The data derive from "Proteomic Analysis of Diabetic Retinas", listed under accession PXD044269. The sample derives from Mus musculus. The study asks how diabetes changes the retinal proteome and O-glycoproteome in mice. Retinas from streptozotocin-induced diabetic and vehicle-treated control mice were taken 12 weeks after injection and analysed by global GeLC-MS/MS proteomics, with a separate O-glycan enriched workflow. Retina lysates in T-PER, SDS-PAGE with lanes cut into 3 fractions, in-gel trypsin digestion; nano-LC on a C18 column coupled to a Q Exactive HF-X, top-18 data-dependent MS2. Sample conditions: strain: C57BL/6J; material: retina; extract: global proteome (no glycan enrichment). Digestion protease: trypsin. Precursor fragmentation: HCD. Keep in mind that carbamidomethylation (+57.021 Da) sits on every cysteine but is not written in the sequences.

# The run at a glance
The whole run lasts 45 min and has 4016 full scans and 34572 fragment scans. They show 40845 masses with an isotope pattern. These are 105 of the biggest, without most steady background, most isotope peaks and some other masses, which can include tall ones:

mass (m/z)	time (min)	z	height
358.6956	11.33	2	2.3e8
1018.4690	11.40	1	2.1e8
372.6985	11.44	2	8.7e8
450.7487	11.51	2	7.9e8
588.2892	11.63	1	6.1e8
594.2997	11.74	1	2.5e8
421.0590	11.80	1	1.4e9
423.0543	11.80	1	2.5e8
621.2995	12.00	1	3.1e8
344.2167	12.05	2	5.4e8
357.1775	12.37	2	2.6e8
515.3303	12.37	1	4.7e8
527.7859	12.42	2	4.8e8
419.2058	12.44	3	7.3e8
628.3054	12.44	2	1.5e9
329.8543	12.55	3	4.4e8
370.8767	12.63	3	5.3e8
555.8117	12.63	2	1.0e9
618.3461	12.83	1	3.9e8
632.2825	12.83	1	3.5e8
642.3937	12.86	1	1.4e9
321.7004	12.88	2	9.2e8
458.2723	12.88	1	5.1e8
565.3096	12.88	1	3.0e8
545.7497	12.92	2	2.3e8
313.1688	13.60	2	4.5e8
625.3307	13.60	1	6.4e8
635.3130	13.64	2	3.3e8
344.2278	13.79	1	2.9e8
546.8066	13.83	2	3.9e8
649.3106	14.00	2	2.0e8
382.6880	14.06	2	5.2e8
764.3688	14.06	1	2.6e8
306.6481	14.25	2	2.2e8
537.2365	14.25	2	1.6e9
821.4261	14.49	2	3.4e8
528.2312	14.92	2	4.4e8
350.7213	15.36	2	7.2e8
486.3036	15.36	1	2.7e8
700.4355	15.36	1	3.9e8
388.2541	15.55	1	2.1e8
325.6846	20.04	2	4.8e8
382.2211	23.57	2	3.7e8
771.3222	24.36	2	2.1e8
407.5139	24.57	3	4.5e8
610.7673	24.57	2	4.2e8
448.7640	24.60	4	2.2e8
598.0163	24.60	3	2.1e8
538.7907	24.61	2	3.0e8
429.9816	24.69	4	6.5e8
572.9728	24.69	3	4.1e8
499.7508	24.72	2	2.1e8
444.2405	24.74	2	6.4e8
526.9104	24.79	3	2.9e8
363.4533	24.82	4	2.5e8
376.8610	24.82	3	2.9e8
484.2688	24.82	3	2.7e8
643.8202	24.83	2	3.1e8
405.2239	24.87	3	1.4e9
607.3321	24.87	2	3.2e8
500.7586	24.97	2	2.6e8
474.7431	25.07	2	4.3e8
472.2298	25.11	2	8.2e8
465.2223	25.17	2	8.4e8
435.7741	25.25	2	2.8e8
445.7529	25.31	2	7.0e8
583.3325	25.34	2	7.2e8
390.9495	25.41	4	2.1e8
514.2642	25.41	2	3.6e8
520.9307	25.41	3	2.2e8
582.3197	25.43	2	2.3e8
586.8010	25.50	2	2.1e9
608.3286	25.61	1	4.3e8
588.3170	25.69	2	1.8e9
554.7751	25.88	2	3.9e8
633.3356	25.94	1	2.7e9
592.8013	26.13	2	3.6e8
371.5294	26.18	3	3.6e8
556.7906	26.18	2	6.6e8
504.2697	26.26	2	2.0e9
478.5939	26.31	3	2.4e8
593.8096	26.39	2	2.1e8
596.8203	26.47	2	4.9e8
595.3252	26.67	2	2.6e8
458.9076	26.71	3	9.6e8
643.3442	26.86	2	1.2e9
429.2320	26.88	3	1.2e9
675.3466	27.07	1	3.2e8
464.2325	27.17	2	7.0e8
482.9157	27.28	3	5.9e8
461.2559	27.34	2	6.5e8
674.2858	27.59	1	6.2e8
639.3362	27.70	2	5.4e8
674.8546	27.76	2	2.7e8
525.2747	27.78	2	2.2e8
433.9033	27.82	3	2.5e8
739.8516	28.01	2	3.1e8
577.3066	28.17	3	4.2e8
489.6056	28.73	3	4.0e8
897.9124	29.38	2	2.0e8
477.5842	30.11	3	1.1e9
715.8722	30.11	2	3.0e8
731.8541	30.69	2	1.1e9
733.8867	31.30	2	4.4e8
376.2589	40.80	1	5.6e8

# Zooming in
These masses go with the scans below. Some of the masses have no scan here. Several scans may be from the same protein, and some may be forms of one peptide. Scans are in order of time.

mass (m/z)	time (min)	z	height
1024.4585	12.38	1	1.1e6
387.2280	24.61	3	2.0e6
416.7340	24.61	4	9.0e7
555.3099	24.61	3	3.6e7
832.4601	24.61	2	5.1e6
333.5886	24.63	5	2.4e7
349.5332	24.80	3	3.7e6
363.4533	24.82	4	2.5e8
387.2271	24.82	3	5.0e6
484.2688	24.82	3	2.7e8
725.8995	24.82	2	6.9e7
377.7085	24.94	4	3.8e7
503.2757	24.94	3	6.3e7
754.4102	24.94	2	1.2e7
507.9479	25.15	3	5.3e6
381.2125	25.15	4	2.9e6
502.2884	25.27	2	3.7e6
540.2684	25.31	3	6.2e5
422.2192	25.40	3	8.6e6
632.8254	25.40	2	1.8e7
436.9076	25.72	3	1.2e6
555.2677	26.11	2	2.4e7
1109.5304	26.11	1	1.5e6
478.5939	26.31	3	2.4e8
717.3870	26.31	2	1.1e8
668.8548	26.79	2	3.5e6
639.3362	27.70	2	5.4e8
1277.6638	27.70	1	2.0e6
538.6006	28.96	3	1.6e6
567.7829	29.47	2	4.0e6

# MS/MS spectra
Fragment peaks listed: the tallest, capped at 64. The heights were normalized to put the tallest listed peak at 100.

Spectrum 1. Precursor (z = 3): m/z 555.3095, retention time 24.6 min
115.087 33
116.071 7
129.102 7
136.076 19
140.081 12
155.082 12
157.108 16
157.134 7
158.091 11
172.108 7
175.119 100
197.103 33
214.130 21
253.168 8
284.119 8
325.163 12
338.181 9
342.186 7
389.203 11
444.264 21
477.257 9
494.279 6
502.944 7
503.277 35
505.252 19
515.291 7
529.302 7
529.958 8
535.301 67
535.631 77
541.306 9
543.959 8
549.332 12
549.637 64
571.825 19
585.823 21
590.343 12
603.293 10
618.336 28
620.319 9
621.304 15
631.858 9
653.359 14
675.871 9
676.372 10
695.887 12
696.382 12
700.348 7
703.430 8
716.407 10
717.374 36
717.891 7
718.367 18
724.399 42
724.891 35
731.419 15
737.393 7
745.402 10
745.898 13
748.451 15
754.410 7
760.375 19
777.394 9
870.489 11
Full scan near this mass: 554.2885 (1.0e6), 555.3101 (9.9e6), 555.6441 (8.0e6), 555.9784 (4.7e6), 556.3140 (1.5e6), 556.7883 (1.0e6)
Peak identities: y1 (175.12); y3 (494.28); y6 (777.39); y6++ (389.20); b2 (214.13); b3 (342.19); b4 (505.25); b5 (618.34); b6 (731.42); b7++ (444.26); b10++ (585.82); b12++ (745.40); y1-H2O (157.11); y1-NH3 (158.09); y3-NH3 (477.26); y6-NH3 (760.38); y9-NH3++ (571.83); y10-NH3++ (653.36); b2-NH3 (197.10); b3-NH3 (325.16); b7-NH3 (870.49); a5 (590.34); a6 (703.43); prec-NH3+++ (549.64); PG internal (155.08); imm. Y (136.08); b12++ 13C (745.90)
ID: GRQYLLRPGEYRR
P(correct): 0.99
Alternative assignments: nothing close
Source protein: Gamma-crystallin B (Crygb, P04344) (or a close relative)

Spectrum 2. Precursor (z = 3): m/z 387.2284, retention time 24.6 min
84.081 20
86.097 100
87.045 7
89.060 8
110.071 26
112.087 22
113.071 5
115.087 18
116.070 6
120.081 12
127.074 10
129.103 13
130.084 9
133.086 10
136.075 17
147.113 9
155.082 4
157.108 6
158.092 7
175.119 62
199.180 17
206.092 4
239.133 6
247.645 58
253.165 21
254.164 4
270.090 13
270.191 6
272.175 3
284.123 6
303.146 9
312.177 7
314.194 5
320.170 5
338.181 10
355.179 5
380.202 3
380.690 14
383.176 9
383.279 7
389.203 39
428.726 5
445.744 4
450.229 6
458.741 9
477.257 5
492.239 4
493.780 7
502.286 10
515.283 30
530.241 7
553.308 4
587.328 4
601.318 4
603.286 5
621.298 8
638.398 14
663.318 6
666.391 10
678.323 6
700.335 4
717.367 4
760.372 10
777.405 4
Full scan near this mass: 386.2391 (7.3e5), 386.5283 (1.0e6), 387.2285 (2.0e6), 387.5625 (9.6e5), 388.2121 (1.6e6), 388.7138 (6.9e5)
Peak identities: y1 (175.12); y3++ (247.65); y6 (777.41); y6++ (389.20); b3 (383.28); b6 (666.39); y1-H2O (157.11); y1-NH3 (158.09); y2-NH3 (314.19); y3-NH3 (477.26); y3-NH3++ (239.13); y5-NH3 (663.32); y6-NH3 (760.37); y6-H2O++ (380.20); y6-NH3++ (380.69); y7-NH3++ (458.74); y8-NH3++ (515.28); a2 (199.18); a6 (638.40); PG internal (155.08); LR internal (270.19); PGE internal (284.12); YR internal (320.17); PGEYR internal (603.29); imm. L/I (86.10); imm. R-NH3 (112.09); imm. Y (136.08)
ID: LLRPGEYRR
P(correct): 0.35
Alternative assignments: other (0.65)
Source protein: Gamma-crystallin B (Crygb, P04344) (or a close relative), if the peptide is right

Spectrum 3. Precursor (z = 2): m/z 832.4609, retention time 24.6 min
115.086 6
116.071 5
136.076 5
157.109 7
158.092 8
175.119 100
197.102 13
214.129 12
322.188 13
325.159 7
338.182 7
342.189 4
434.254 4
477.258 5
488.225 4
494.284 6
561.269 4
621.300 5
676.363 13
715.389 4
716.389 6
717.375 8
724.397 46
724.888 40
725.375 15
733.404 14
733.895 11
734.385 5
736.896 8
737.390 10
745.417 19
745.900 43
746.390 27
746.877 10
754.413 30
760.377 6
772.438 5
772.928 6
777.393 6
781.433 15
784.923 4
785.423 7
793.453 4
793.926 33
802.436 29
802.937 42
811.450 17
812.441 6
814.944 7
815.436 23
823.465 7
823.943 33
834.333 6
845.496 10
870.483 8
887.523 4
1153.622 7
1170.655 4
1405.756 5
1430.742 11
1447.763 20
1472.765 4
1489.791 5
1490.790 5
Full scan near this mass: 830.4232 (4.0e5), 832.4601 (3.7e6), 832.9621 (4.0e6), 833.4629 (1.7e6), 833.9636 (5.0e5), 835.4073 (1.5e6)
Same neutral mass as scan 1, in a different charge state and at about the same time. Recurring here: scan 1's b2, b3, b12++, y1, y3 and y6.
Peak identities: y1 (175.12); y3 (494.28); y6 (777.39); b2 (214.13); b3 (342.19); b7 (887.52); b10 (1170.66); b12 (1489.79); b12++ (745.42); y1-H2O (157.11); y1-NH3 (158.09); y3-NH3 (477.26); y6-NH3 (760.38); y11-NH3++ (717.38); b2-NH3 (197.10); b3-NH3 (325.16); b4-NH3 (488.23); b7-NH3 (870.48); b10-NH3 (1153.62); b12-NH3 (1472.77); b12-NH3++ (736.90); prec-H2O++ (823.47); prec-NH3++ (823.94); imm. Y (136.08); b12-NH3++ 13C (737.39); b12 13C (1490.79)
ID: GRQYLLRPGEYRR
P(correct): 0.90
Alternative assignments: nothing close
Source protein: Gamma-crystallin B (Crygb, P04344) (or a close relative)

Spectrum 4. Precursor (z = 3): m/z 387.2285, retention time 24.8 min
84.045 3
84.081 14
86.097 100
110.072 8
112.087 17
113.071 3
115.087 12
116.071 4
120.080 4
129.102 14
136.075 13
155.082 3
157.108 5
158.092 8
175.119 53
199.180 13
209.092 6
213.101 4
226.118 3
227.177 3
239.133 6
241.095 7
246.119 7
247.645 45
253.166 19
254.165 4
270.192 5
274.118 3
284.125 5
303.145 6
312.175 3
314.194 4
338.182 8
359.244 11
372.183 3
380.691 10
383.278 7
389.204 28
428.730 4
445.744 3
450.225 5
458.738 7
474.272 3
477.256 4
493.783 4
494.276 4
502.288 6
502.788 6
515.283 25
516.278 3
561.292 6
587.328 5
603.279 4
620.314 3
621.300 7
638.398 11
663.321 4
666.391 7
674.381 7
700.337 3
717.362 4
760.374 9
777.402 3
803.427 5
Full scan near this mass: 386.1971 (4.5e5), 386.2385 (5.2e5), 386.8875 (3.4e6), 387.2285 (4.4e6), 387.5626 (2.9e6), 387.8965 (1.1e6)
Against scan 1, this peptide measures about 504.24 Da lighter. Shared peaks include scan 1's y1, y3, y6 and y6++. Shifted by that mass: that scan's b6 to 227.18 (b2 here).
Peak identities: y1 (175.12); y3 (494.28); y3++ (247.65); y6 (777.40); y6++ (389.20); b2 (227.18); b3 (383.28); b6 (666.39); y1-H2O (157.11); y1-NH3 (158.09); y2-NH3 (314.19); y3-NH3 (477.26); y3-NH3++ (239.13); y5-NH3 (663.32); y6-NH3 (760.37); y6-NH3++ (380.69); y7-NH3++ (458.74); y8-NH3++ (515.28); a2 (199.18); a6 (638.40); PG internal (155.08); LR internal (270.19); PGE internal (284.13); imm. E-H2O (84.05); imm. L/I (86.10); imm. R-NH3 (112.09); imm. Y (136.08)
ID: LLRPGEYRR
P(correct): 0.90
Alternative assignments: nothing close
Source protein: Gamma-crystallin B (Crygb, P04344) (or a close relative)

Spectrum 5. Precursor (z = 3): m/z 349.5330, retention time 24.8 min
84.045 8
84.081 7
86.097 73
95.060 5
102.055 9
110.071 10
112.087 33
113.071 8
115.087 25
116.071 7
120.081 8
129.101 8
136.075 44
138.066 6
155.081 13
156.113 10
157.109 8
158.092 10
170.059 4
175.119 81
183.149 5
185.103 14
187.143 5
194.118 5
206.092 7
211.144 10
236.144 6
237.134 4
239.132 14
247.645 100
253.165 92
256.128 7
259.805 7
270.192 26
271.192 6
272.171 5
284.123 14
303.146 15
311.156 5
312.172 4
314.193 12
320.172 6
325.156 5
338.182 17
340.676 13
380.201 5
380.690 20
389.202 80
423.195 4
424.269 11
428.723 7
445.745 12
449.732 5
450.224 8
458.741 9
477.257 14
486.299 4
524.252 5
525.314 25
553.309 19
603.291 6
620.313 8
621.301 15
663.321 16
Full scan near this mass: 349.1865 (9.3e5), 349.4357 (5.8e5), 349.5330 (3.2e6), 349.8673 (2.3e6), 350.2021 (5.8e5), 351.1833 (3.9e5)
Compared with scan 4, this peptide measures about 113.09 Da lighter. The two peak together, so the shorter may have broken off the longer in the ion source. The peaks in common include that scan's y1, y3++ and y6++. Moved by the same mass: scan 4's b3 to 270.19 (b2 here), b6 to 553.31 (b5 here).
Peak identities: y1 (175.12); y3++ (247.65); y5++ (340.68); y6++ (389.20); y6+++ (259.81); b2 (270.19); b4 (424.27); b5 (553.31); y1-H2O (157.11); y1-NH3 (158.09); y2-NH3 (314.19); y3-NH3 (477.26); y3-NH3++ (239.13); y5-NH3 (663.32); y6-H2O++ (380.20); y6-NH3++ (380.69); y7-NH3++ (458.74); b2-NH3 (253.17); a5 (525.31); PG internal (155.08); PGE internal (284.12); YR internal (320.17); PGEYR internal (603.29); imm. E-H2O (84.05); imm. L/I (86.10); imm. E (102.06); imm. R-NH3 (112.09); imm. Y (136.08)
ID: LRPGEYRR
P(correct): 0.99
Alternative assignments: nothing close
Source protein: Gamma-crystallin B (Crygb, P04344) (or a close relative)

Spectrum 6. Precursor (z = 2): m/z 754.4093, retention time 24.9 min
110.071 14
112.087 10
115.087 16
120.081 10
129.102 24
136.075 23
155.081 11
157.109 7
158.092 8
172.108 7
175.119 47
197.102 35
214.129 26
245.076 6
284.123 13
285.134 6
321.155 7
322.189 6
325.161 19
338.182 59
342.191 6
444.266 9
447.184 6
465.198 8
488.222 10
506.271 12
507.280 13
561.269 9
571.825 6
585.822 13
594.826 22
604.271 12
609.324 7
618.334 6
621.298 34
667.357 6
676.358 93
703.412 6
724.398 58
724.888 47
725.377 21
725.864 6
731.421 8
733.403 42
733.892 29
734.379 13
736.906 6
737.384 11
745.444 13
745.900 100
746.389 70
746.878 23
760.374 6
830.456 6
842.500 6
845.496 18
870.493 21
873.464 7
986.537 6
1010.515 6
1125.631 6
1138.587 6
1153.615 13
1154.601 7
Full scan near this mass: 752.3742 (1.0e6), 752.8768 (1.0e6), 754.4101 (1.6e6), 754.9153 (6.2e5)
Compared with scan 1, this peptide measures about 156.10 Da lighter. The peaks in common include that scan's b2, b3, b5, b6, b7++, b10++ and y1. Moved by the same mass, divided by the ion's charge: that scan's b12++ to 667.36 (b11++ here), y3 to 338.18 (y2 here), y6 to 621.30 (y5 here).
Peak identities: y1 (175.12); y2 (338.18); y5 (621.30); b2 (214.13); b3 (342.19); b5 (618.33); b6 (731.42); b7++ (444.27); b10++ (585.82); b11++ (667.36); y1-H2O (157.11); y1-NH3 (158.09); y2-NH3 (321.16); y5-NH3 (604.27); y6-NH3 (760.37); y7-NH3 (873.46); y8-NH3 (986.54); b2-NH3 (197.10); b3-NH3 (325.16); b4-NH3 (488.22); b7-NH3 (870.49); b10-NH3 (1153.62); prec-NH3++ (745.90); PG internal (155.08); PGE internal (284.12); PGEY internal (447.18); imm. R-NH3 (112.09); imm. Y (136.08)
ID: GRQYLLRPGEYR
P(correct): 0.99
Alternative assignments: nothing close
Source protein: Gamma-crystallin B (Crygb, P04344) (or a close relative)

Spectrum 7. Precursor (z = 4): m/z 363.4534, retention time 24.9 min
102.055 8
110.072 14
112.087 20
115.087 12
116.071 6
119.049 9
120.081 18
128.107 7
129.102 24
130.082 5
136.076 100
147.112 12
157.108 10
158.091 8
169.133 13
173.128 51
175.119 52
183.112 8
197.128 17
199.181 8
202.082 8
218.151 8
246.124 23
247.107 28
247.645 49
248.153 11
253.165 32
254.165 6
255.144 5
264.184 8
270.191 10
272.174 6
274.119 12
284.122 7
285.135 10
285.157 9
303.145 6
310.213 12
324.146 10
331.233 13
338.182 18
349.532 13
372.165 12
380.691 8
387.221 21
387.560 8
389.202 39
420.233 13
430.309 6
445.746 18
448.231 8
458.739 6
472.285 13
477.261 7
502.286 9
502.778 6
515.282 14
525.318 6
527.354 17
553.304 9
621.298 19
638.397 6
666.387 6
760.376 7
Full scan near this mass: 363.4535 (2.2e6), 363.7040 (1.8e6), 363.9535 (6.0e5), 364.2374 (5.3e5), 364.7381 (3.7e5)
Relative to scan 6, this peptide measures about 57.02 Da lighter. The peaks in common include that scan's y1, y2 and y5.
Peak identities: y1 (175.12); y2 (338.18); y5 (621.30); y6++ (389.20); y7++ (445.75); y8++ (502.29); b3 (448.23); y1-H2O (157.11); y1-NH3 (158.09); y6-NH3 (760.38); y6-NH3++ (380.69); a3 (420.23); PGE internal (284.12); imm. E (102.06); imm. R-NH3 (112.09); imm. Y (136.08)
ID: RQYLLRPGEYR
P(correct): 0.99
Alternative assignments: nothing close
Source protein: Gamma-crystallin B (Crygb, P04344) (or a close relative)

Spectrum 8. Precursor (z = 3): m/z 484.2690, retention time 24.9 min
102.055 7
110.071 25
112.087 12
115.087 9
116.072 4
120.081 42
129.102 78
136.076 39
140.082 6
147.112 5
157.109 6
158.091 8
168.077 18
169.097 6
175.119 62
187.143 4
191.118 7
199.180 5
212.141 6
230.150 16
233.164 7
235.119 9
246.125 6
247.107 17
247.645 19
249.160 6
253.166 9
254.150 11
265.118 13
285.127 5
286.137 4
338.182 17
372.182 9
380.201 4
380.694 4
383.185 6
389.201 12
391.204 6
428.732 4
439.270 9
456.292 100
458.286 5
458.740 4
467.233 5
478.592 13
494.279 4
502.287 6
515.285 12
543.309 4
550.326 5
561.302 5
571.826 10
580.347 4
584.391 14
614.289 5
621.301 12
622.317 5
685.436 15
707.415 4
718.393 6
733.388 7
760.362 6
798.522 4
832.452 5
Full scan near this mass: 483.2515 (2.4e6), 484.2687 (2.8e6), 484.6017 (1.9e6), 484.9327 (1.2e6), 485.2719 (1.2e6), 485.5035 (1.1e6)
The same neutral mass as scan 7, at another charge and at about the same time. Recurring here: scan 7's y1, y2, y5, y6++ and y8++.
Peak identities: y1 (175.12); y2 (338.18); y3 (467.23); y5 (621.30); y6++ (389.20); y8++ (502.29); y1-H2O (157.11); y1-NH3 (158.09); y6-NH3 (760.36); y6-H2O++ (380.20); y6-NH3++ (380.69); b4-H2O (543.31); prec-NH3+++ (478.59); imm. E (102.06); imm. R-NH3 (112.09); imm. Y (136.08)
ID: RQYLLRPGEYR
P(correct): 0.99
Alternative assignments: nothing close
Source protein: Gamma-crystallin B (Crygb, P04344) (or a close relative)

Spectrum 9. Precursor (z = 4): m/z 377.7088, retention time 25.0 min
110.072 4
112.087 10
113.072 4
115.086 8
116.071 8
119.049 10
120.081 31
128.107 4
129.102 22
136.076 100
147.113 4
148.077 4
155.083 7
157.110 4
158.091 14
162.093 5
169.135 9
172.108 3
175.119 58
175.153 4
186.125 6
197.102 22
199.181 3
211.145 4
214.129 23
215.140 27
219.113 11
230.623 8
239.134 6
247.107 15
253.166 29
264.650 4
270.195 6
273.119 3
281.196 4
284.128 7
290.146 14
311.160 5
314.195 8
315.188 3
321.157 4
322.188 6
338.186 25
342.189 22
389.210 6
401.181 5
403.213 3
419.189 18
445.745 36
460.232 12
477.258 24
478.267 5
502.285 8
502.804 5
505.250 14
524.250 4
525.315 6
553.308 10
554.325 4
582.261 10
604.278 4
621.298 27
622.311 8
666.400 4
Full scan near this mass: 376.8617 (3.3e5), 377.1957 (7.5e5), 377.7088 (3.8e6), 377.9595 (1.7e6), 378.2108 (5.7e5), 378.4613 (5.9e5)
The same neutral mass as scan 6, at another charge and at about the same time. The peaks in common include scan 6's b2, b3, y1, y2 and y5.
Peak identities: y1 (175.12); y2 (338.19); y4 (524.25); y5 (621.30); y6++ (389.21); y7++ (445.75); y8++ (502.29); b2 (214.13); b3 (342.19); b4 (505.25); y1-H2O (157.11); y1-NH3 (158.09); y2-NH3 (321.16); y5-NH3 (604.28); b2-NH3 (197.10); a3 (314.20); a4 (477.26); PG internal (155.08); imm. R-NH3 (112.09); imm. Y (136.08)
ID: GRQYLLRPGEYR
P(correct): 0.99
Alternative assignments: nothing close
Source protein: Gamma-crystallin B (Crygb, P04344) (or a close relative)

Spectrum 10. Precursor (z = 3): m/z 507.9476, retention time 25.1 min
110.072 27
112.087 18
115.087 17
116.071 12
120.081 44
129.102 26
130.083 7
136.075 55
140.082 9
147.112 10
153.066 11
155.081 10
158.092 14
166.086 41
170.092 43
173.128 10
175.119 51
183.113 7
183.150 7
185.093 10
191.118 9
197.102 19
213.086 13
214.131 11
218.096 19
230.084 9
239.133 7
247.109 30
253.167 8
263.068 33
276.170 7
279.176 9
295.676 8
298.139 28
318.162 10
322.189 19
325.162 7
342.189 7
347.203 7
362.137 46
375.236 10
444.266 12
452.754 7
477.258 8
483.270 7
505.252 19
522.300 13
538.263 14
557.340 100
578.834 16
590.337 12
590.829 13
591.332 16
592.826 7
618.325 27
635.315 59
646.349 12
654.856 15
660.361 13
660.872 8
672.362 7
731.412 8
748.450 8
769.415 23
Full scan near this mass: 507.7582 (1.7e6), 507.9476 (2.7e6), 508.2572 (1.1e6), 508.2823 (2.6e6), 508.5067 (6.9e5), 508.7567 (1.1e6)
Relative to scan 9, this peptide measures about 14.01 Da heavier. The peaks in common include that scan's b2, b3, b4 and y1. Shifted by that mass, divided by the ion's charge: that scan's y4 to 538.26, y5 to 635.32, y7++ to 452.75.
Peak identities: y1 (175.12); y4 (538.26); y5 (635.32); y5++ (318.16); y7++ (452.75); y9++ (590.83); y10++ (654.86); b2 (214.13); b3 (342.19); b4 (505.25); b6 (731.41); b7++ (444.27); b10++ (592.83); y1-NH3 (158.09); y10-NH3++ (646.35); b2-NH3 (197.10); b3-NH3 (325.16); a4 (477.26); PGE[Methyl] internal (298.14); imm. R-NH3 (112.09); imm. Y (136.08); y9++ 13C (591.33)
ID: GRQYLLRPGE[Methyl]YR
P(correct): 0.85
Alternative assignments: other (0.15)
Source protein: Gamma-crystallin B (Crygb, P04344) (or a close relative)

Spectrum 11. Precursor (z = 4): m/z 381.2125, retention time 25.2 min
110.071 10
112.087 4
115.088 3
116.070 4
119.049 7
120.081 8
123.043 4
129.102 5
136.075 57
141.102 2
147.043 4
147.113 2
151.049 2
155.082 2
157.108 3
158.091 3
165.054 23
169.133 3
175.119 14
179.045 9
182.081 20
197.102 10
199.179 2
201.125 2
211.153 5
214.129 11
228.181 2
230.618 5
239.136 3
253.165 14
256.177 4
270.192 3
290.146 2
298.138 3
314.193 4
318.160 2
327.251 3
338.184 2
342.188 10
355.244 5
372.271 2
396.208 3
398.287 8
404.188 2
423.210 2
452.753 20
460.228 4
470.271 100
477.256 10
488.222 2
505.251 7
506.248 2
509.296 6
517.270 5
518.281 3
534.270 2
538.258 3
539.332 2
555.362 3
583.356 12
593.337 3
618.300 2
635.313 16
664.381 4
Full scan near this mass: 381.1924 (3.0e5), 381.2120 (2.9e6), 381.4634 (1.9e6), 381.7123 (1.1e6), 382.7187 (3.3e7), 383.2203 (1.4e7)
The same neutral mass as scan 10, at another charge and at about the same time. Recurring here: that scan's b2, b3, b4, y1, y4, y5, y5++ and y7++.
Peak identities: y1 (175.12); y2 (338.18); y4 (538.26); y5 (635.31); y5++ (318.16); y6++ (396.21); y7++ (452.75); y8++ (509.30); b2 (214.13); b3 (342.19); b4 (505.25); y1-H2O (157.11); y1-NH3 (158.09); b2-NH3 (197.10); b4-NH3 (488.22); a3 (314.19); a4 (477.26); PGE[Methyl] internal (298.14); imm. R-NH3 (112.09); imm. Y (136.08)
ID: GRQYLLRPGE[Methyl]YR
P(correct): 0.85
Alternative assignments: other (0.15)
Source protein: Gamma-crystallin B (Crygb, P04344) (or a close relative)

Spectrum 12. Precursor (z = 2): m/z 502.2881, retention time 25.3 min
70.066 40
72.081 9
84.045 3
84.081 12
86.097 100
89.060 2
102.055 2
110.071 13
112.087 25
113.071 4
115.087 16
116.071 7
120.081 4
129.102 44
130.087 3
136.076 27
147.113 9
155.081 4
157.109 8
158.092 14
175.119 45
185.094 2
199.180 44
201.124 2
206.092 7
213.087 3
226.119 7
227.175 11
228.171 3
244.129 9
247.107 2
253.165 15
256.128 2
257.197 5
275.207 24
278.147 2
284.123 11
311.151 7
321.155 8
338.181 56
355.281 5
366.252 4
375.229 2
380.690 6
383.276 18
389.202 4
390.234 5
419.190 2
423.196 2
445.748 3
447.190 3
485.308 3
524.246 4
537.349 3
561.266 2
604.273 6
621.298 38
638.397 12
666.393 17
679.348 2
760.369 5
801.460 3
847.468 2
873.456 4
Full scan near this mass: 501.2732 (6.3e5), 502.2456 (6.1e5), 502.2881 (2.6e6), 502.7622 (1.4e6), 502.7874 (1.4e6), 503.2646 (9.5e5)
Compared with scan 4, the neutral mass is about 156.10 Da lighter. Recurring here: that scan's b2, b3, b6 and y1. Shifted by that mass, divided by the ion's charge: scan 4's y3 to 338.18 (y2 here), y6 to 621.30 (y5 here), y6++ to 311.15 (y5++ here).
Peak identities: y1 (175.12); y2 (338.18); y4 (524.25); y5 (621.30); y5++ (311.15); y6++ (389.20); y7++ (445.75); b2 (227.18); b3 (383.28); b5 (537.35); b6 (666.39); y1-H2O (157.11); y1-NH3 (158.09); y2-NH3 (321.16); y5-NH3 (604.27); y6-NH3 (760.37); y6-NH3++ (380.69); y7-NH3 (873.46); b3-NH3 (366.25); a2 (199.18); a3 (355.28); a6 (638.40); PG internal (155.08); PGE internal (284.12); PGEY internal (447.19); imm. P (70.07); imm. E-H2O (84.05); imm. L/I (86.10); imm. E (102.06); imm. R-NH3 (112.09); imm. Y (136.08)
ID: LLRPGEYR
P(correct): 0.99
Alternative assignments: nothing close
Source protein: Gamma-crystallin B (Crygb, P04344) (or a close relative)

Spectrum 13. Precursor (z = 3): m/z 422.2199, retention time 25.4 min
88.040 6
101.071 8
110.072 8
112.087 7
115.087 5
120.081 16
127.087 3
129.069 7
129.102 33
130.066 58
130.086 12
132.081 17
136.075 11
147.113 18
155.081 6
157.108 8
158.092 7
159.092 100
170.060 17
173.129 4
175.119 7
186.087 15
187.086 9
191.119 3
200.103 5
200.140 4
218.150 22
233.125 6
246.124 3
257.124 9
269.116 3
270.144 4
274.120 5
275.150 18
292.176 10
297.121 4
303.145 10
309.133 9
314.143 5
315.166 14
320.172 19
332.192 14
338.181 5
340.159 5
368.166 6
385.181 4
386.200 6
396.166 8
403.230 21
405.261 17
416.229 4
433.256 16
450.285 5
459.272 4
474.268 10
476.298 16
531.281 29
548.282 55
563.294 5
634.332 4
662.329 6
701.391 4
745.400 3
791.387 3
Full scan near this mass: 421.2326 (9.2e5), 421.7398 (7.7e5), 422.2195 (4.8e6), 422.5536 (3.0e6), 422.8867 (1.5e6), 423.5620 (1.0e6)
Peak identities: y1 (147.11); y2 (218.15); y3 (332.19); y4 (403.23); y5 (474.27); b2 (320.17); b3 (433.26); b4 (548.28); b6 (791.39); y1-H2O (129.10); y1-NH3 (130.09); y2-H2O (200.14); y3-NH3 (315.17); y4-NH3 (386.20); b2-NH3 (303.15); b3-NH3 (416.23); a2 (292.18); a3 (405.26); AN-CO internal (158.09); AN internal (186.09); GAA internal (200.10); AAN internal (257.12); GAAN internal (314.14); imm. D (88.04); imm. R-NH3 (112.09); imm. Y (136.08); imm. W (159.09)
ID: RYLDWGAANAK
P(correct): 0.99
Alternative assignments: nothing close
Source protein: Gamma-crystallin B (Crygb, P04344)

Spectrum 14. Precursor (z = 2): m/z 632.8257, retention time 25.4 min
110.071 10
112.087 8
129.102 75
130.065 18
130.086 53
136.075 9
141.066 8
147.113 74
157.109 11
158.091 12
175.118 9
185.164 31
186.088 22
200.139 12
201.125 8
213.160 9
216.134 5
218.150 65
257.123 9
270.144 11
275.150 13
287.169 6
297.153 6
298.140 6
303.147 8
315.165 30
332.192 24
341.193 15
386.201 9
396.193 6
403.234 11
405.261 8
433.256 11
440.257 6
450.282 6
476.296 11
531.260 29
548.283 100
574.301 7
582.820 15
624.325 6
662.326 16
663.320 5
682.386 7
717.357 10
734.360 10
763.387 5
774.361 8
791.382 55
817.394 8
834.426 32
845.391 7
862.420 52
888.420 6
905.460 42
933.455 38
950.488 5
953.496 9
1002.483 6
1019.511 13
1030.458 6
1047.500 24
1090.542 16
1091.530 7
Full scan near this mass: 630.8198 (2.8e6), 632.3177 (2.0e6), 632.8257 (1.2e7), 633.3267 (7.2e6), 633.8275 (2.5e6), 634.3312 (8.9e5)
Same neutral mass as scan 13, at another charge and at about the same time. Shared peaks include scan 13's b3, b4, b6, y1, y2, y3 and y4.
Peak identities: y1 (147.11); y2 (218.15); y3 (332.19); y4 (403.23); b3 (433.26); b4 (548.28); b5 (734.36); b6 (791.38); b6++ (396.19); b7 (862.42); b8 (933.46); b9 (1047.50); y1-H2O (129.10); y1-NH3 (130.09); y2-H2O (200.14); y2-NH3 (201.13); y3-NH3 (315.17); y4-NH3 (386.20); b2-NH3 (303.15); b4-NH3 (531.26); b6-NH3 (774.36); b7-NH3 (845.39); a3 (405.26); a6 (763.39); a7 (834.43); a8 (905.46); a9 (1019.51); AN-CO internal (158.09); AN internal (186.09); AAN internal (257.12); imm. R-NH3 (112.09); imm. Y (136.08)
ID: RYLDWGAANAK
P(correct): 0.99
Alternative assignments: nothing close
Source protein: Gamma-crystallin B (Crygb, P04344)

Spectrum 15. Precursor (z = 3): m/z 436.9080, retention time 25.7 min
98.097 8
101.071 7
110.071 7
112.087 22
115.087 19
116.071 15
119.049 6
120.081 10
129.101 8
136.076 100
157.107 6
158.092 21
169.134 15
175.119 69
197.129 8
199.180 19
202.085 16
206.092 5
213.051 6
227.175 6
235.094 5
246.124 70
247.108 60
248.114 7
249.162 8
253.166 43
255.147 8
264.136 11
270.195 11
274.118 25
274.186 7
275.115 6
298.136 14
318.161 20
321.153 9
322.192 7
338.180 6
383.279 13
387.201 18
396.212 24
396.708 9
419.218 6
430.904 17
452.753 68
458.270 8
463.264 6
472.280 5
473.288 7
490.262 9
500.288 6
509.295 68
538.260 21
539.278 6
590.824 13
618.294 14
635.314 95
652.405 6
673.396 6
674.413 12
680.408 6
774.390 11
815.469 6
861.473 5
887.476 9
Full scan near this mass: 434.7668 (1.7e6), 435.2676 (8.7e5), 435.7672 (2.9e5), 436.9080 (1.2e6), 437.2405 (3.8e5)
Relative to scan 11, the neutral mass is about 213.12 Da lighter. Shared peaks include that scan's y1, y2, y4, y5, y5++, y6++, y7++ and y8++.
Peak identities: y1 (175.12); y2 (338.18); y4 (538.26); y5 (635.31); y5++ (318.16); y6++ (396.21); y7++ (452.75); y8++ (509.30); y9++ (590.82); y1-H2O (157.11); y1-NH3 (158.09); y2-NH3 (321.15); y5-NH3 (618.29); y6-NH3 (774.39); y7-NH3 (887.48); b2-H2O (274.12); b3-H2O (387.20); b4-H2O (500.29); a1 (101.07); a2 (264.14); prec-H2O+++ (430.90); LL-CO internal (199.18); LL internal (227.18); LLR internal (383.28); imm. R-NH3 (112.09); imm. Y (136.08)
ID: QYLLRPGE[Methyl]YR
P(correct): 0.85
Alternative assignments: other (0.15)
Source protein: Gamma-crystallin B (Crygb, P04344) (or a close relative)

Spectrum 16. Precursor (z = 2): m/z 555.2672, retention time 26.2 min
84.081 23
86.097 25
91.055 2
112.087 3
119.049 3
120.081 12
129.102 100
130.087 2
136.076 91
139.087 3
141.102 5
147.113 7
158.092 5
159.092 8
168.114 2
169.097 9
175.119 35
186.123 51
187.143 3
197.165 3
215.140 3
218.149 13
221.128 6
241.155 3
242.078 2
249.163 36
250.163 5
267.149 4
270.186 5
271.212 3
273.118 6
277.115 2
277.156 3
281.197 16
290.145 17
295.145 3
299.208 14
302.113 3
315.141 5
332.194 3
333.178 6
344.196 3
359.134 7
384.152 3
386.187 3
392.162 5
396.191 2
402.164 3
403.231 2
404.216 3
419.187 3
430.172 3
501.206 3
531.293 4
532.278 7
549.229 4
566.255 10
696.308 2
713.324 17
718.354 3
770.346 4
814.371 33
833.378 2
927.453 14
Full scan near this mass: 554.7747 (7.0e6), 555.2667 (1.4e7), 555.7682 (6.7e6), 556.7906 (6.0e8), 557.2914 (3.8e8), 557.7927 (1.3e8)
Peak identities: y1 (147.11); y2 (218.15); y3 (333.18); y4 (404.22); y6 (532.28); y7 (718.35); y8 (833.38); b2 (277.16); y1-H2O (129.10); y1-NH3 (130.09); a2 (249.16); DWG internal (359.13); DWGA internal (430.17); imm. K-NH3 (84.08); imm. L/I (86.10); imm. Y (136.08); imm. W (159.09)
ID: YLDWGAAN[Deamidated]AK
P(correct): 0.90
Alternative assignments: nothing close
Source protein: Gamma-crystallin B (Crygb, P04344)

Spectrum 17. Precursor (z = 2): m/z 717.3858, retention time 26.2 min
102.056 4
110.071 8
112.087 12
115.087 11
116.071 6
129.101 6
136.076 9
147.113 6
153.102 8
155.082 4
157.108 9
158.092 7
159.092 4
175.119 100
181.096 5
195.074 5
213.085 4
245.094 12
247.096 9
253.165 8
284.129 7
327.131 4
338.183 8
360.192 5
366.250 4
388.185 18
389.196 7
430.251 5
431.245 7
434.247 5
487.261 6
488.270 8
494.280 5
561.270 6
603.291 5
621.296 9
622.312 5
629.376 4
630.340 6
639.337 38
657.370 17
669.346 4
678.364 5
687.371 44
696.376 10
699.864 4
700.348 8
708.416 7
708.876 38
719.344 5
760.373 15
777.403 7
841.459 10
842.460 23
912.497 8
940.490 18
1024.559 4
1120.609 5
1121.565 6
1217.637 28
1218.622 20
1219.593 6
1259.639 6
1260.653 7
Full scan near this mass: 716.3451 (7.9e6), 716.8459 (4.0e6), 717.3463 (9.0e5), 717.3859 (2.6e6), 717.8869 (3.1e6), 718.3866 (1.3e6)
Relative to scan 1, this peptide measures about 230.15 Da lighter. Recurring here: that scan's y1, y3, y6 and y6++. Shifted by that mass, divided by the ion's charge: scan 1's b5 to 388.19 (b3 here), b12++ to 630.34 (b10++ here).
Peak identities: y1 (175.12); y3 (494.28); y6 (777.40); y6++ (389.20); b3 (388.19); b5 (657.37); b8 (940.49); b10 (1259.64); b10++ (630.34); y1-H2O (157.11); y1-NH3 (158.09); y6-NH3 (760.37); a3 (360.19); a5 (629.38); a8 (912.50); prec-NH3++ (708.88); imm. E (102.06); imm. R-NH3 (112.09); imm. Y (136.08); b10 13C (1260.65)
ID: [Gln->pyro-Glu]-QYLLRPGEYRR
P(correct): 0.90
Alternative assignments: nothing close
Source protein: Gamma-crystallin B (Crygb, P04344) (or a close relative)

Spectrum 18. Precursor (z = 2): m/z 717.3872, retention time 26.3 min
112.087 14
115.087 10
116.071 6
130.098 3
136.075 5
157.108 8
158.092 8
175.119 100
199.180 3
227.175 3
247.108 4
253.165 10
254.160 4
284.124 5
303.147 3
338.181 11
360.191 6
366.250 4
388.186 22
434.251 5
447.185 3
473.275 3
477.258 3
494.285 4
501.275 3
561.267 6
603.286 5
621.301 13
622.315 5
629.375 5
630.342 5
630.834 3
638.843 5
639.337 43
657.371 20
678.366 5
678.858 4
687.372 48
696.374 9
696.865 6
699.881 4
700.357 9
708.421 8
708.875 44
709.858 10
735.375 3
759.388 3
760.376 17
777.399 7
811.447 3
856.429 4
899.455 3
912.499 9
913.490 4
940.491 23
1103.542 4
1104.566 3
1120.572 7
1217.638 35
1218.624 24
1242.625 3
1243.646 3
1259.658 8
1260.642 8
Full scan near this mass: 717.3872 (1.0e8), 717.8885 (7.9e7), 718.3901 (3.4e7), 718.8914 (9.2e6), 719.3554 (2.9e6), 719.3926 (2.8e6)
Same precursor as scan 17 and at about the same time. The peaks in common include that scan's b3, b5, b8, b10, b10++, y1, y3 and y6.
Peak identities: y1 (175.12); y3 (494.29); y6 (777.40); b3 (388.19); b4 (501.28); b5 (657.37); b7 (811.45); b8 (940.49); b9 (1103.54); b10 (1259.66); b10++ (630.34); y1-H2O (157.11); y1-NH3 (158.09); y3-NH3 (477.26); y6-H2O (759.39); y6-NH3 (760.38); b10-NH3 (1242.63); a2 (247.11); a3 (360.19); a4 (473.28); a5 (629.38); a8 (912.50); prec-NH3++ (708.88); LL-CO internal (199.18); LL internal (227.18); RP internal (254.16); PGE internal (284.12); PGEY internal (447.19); PGEYR internal (603.29); imm. R-NH3 (112.09); imm. Y (136.08)
ID: [Gln->pyro-Glu]-QYLLRPGEYRR
P(correct): 0.99
Alternative assignments: nothing close
Source protein: Gamma-crystallin B (Crygb, P04344) (or a close relative)

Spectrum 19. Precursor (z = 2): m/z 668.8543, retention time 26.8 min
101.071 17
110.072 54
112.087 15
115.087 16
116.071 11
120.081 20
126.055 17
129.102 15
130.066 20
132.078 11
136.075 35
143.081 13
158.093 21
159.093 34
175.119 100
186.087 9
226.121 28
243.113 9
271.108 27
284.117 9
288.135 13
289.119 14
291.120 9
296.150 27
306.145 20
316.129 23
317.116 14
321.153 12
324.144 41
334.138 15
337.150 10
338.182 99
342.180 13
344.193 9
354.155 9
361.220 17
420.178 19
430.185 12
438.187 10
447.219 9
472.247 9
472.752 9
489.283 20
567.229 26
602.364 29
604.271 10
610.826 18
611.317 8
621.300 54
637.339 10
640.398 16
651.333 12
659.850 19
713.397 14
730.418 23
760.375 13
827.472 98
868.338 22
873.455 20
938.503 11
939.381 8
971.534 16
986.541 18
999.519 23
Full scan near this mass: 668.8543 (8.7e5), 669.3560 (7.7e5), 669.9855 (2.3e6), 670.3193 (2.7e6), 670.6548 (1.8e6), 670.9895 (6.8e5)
Relative to scan 7, the neutral mass is about 114.09 Da lighter. The peaks in common include scan 7's y1, y2 and y5. Moved by the same mass: that scan's b3 to 334.14 (b2 here).
Peak identities: y1 (175.12); y2 (338.18); y5 (621.30); b2 (334.14); b3 (447.22); b8 (999.52); y1-NH3 (158.09); y2-NH3 (321.15); y5-NH3 (604.27); y6-NH3 (760.38); y7-NH3 (873.46); y8-NH3 (986.54); b2-H2O (316.13); b2-NH3 (317.12); a1 (143.08); a2 (306.15); a8 (971.53); prec-H2O++ (659.85); imm. Q (101.07); imm. R-NH3 (112.09); imm. Y (136.08)
ID: [Acetyl]-QYLLRPGEYR
P(correct): 0.85
Alternative assignments: other (0.15)
Source protein: Gamma-crystallin B (Crygb, P04344) (or a close relative)

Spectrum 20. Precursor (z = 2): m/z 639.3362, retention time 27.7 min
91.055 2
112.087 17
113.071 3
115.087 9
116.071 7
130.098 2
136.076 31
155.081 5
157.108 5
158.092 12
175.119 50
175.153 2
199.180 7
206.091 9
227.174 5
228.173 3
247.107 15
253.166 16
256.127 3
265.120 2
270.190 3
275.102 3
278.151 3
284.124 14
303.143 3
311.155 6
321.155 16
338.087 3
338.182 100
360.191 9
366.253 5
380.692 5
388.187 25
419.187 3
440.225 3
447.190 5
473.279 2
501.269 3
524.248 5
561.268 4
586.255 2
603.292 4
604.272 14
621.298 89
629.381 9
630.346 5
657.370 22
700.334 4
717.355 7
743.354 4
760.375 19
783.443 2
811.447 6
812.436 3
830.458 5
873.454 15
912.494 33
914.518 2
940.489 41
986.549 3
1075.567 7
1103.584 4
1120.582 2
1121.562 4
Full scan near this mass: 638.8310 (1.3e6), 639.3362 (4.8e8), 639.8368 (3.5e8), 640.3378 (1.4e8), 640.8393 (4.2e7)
Relative to scan 17, the neutral mass is about 156.10 Da lighter. Shared peaks include scan 17's b3, b5, b8 and y1. Shifted by that mass, divided by the ion's charge: that scan's y3 to 338.18 (y2 here), y6 to 621.30 (y5 here), y6++ to 311.16 (y5++ here).
Peak identities: y1 (175.12); y2 (338.18); y4 (524.25); y5 (621.30); y5++ (311.16); b2 (275.10); b3 (388.19); b4 (501.27); b5 (657.37); b7 (811.45); b8 (940.49); y1-H2O (157.11); y1-NH3 (158.09); y2-NH3 (321.16); y5-H2O (603.29); y5-NH3 (604.27); y6-NH3 (760.38); y6-NH3++ (380.69); y7-NH3 (873.45); y8-NH3 (986.55); a2 (247.11); a3 (360.19); a4 (473.28); a5 (629.38); a8 (912.49); PG internal (155.08); LL-CO internal (199.18); LL internal (227.17); LR internal (270.19); PGE internal (284.12); RPGE internal (440.23); PGEY internal (447.19); imm. R-NH3 (112.09); imm. Y (136.08)
ID: [Gln->pyro-Glu]-QYLLRPGEYR
P(correct): 0.99
Alternative assignments: nothing close
Source protein: Gamma-crystallin B (Crygb, P04344) (or a close relative)

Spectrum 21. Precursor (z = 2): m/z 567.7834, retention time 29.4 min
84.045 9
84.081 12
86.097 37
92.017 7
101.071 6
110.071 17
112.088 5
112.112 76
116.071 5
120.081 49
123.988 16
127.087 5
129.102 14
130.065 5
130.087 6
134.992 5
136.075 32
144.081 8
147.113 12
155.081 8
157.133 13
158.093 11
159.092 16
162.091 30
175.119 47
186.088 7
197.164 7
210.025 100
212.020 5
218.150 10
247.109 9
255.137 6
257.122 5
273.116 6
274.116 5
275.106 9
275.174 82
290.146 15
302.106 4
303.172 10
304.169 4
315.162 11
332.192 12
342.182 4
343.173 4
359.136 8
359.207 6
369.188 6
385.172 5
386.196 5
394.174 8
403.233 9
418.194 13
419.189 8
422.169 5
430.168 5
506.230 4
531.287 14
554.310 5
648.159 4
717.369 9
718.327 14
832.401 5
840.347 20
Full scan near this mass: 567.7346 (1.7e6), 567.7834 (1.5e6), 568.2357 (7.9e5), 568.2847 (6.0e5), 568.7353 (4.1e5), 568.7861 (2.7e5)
Against scan 14, the neutral mass is about 130.08 Da lighter. Shared peaks include scan 14's y1, y2, y3 and y4. Moved by the same mass: that scan's b3 to 303.17 (b2 here), b4 to 418.19 (b3 here).
Peak identities: y1 (147.11); y2 (218.15); y3 (332.19); y4 (403.23); y6 (531.29); y7 (717.37); y8 (832.40); b2 (303.17); b3 (418.19); y1-H2O (129.10); y1-NH3 (130.09); y3-NH3 (315.16); y4-NH3 (386.20); a1 (162.09); a2 (275.17); AAN internal (257.12); DWG internal (359.14); imm. K-NH3 (84.08); imm. L/I (86.10); imm. Y (136.08); imm. W (159.09)
ID: [Delta:H(2)C(2)]-YLDWGAANAK
P(correct): 0.90
Alternative assignments: nothing close
Source protein: Gamma-crystallin B (Crygb, P04344)

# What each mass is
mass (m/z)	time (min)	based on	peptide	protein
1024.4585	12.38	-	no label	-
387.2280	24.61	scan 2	LLRPGEYRR (only a guess)	Crygb (or a close relative), if the peptide is right
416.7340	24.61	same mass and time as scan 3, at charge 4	GRQYLLRPGEYRR	Crygb (or a close relative)
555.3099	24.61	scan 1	GRQYLLRPGEYRR	Crygb (or a close relative)
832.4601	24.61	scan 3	GRQYLLRPGEYRR	Crygb (or a close relative)
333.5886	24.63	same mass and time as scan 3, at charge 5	GRQYLLRPGEYRR	Crygb (or a close relative)
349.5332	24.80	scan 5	LRPGEYRR	Crygb (or a close relative)
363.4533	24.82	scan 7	RQYLLRPGEYR	Crygb (or a close relative)
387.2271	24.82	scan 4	LLRPGEYRR	Crygb (or a close relative)
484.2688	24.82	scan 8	RQYLLRPGEYR	Crygb (or a close relative)
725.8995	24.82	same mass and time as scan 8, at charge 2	RQYLLRPGEYR	Crygb (or a close relative)
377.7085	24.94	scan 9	GRQYLLRPGEYR	Crygb (or a close relative)
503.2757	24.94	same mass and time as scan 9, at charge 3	GRQYLLRPGEYR	Crygb (or a close relative)
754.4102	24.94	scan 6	GRQYLLRPGEYR	Crygb (or a close relative)
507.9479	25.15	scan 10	GRQYLLRPGE[Methyl]YR	Crygb (or a close relative)
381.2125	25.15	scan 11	GRQYLLRPGE[Methyl]YR	Crygb (or a close relative)
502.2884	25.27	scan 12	LLRPGEYR	Crygb (or a close relative)
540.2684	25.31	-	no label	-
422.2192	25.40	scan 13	RYLDWGAANAK	Crygb
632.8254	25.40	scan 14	RYLDWGAANAK	Crygb
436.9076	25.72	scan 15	QYLLRPGE[Methyl]YR	Crygb (or a close relative)
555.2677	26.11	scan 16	YLDWGAAN[Deamidated]AK	Crygb
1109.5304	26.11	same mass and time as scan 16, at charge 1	YLDWGAAN[Deamidated]AK	Crygb
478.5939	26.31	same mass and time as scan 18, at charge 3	[Gln->pyro-Glu]-QYLLRPGEYRR	Crygb (or a close relative)
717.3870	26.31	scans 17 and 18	[Gln->pyro-Glu]-QYLLRPGEYRR	Crygb (or a close relative)
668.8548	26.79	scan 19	[Acetyl]-QYLLRPGEYR	Crygb (or a close relative)
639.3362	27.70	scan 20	[Gln->pyro-Glu]-QYLLRPGEYR	Crygb (or a close relative)
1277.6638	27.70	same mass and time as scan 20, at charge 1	[Gln->pyro-Glu]-QYLLRPGEYR	Crygb (or a close relative)
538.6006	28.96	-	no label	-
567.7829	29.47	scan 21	[Delta:H(2)C(2)]-YLDWGAANAK	Crygb

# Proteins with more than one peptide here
- Scans 1, 3, 4, 5, 6, 7, 8, 9, 10, 11, 12, 13, 14, 15, 16, 17, 18, 19, 20 and 21: 10 peptides of Gamma-crystallin B (Crygb, P04344). These scans cover residues 142-164 of its 175 residues. 8 of the peptides could also come from a close relative. Scan 2 may belong here too.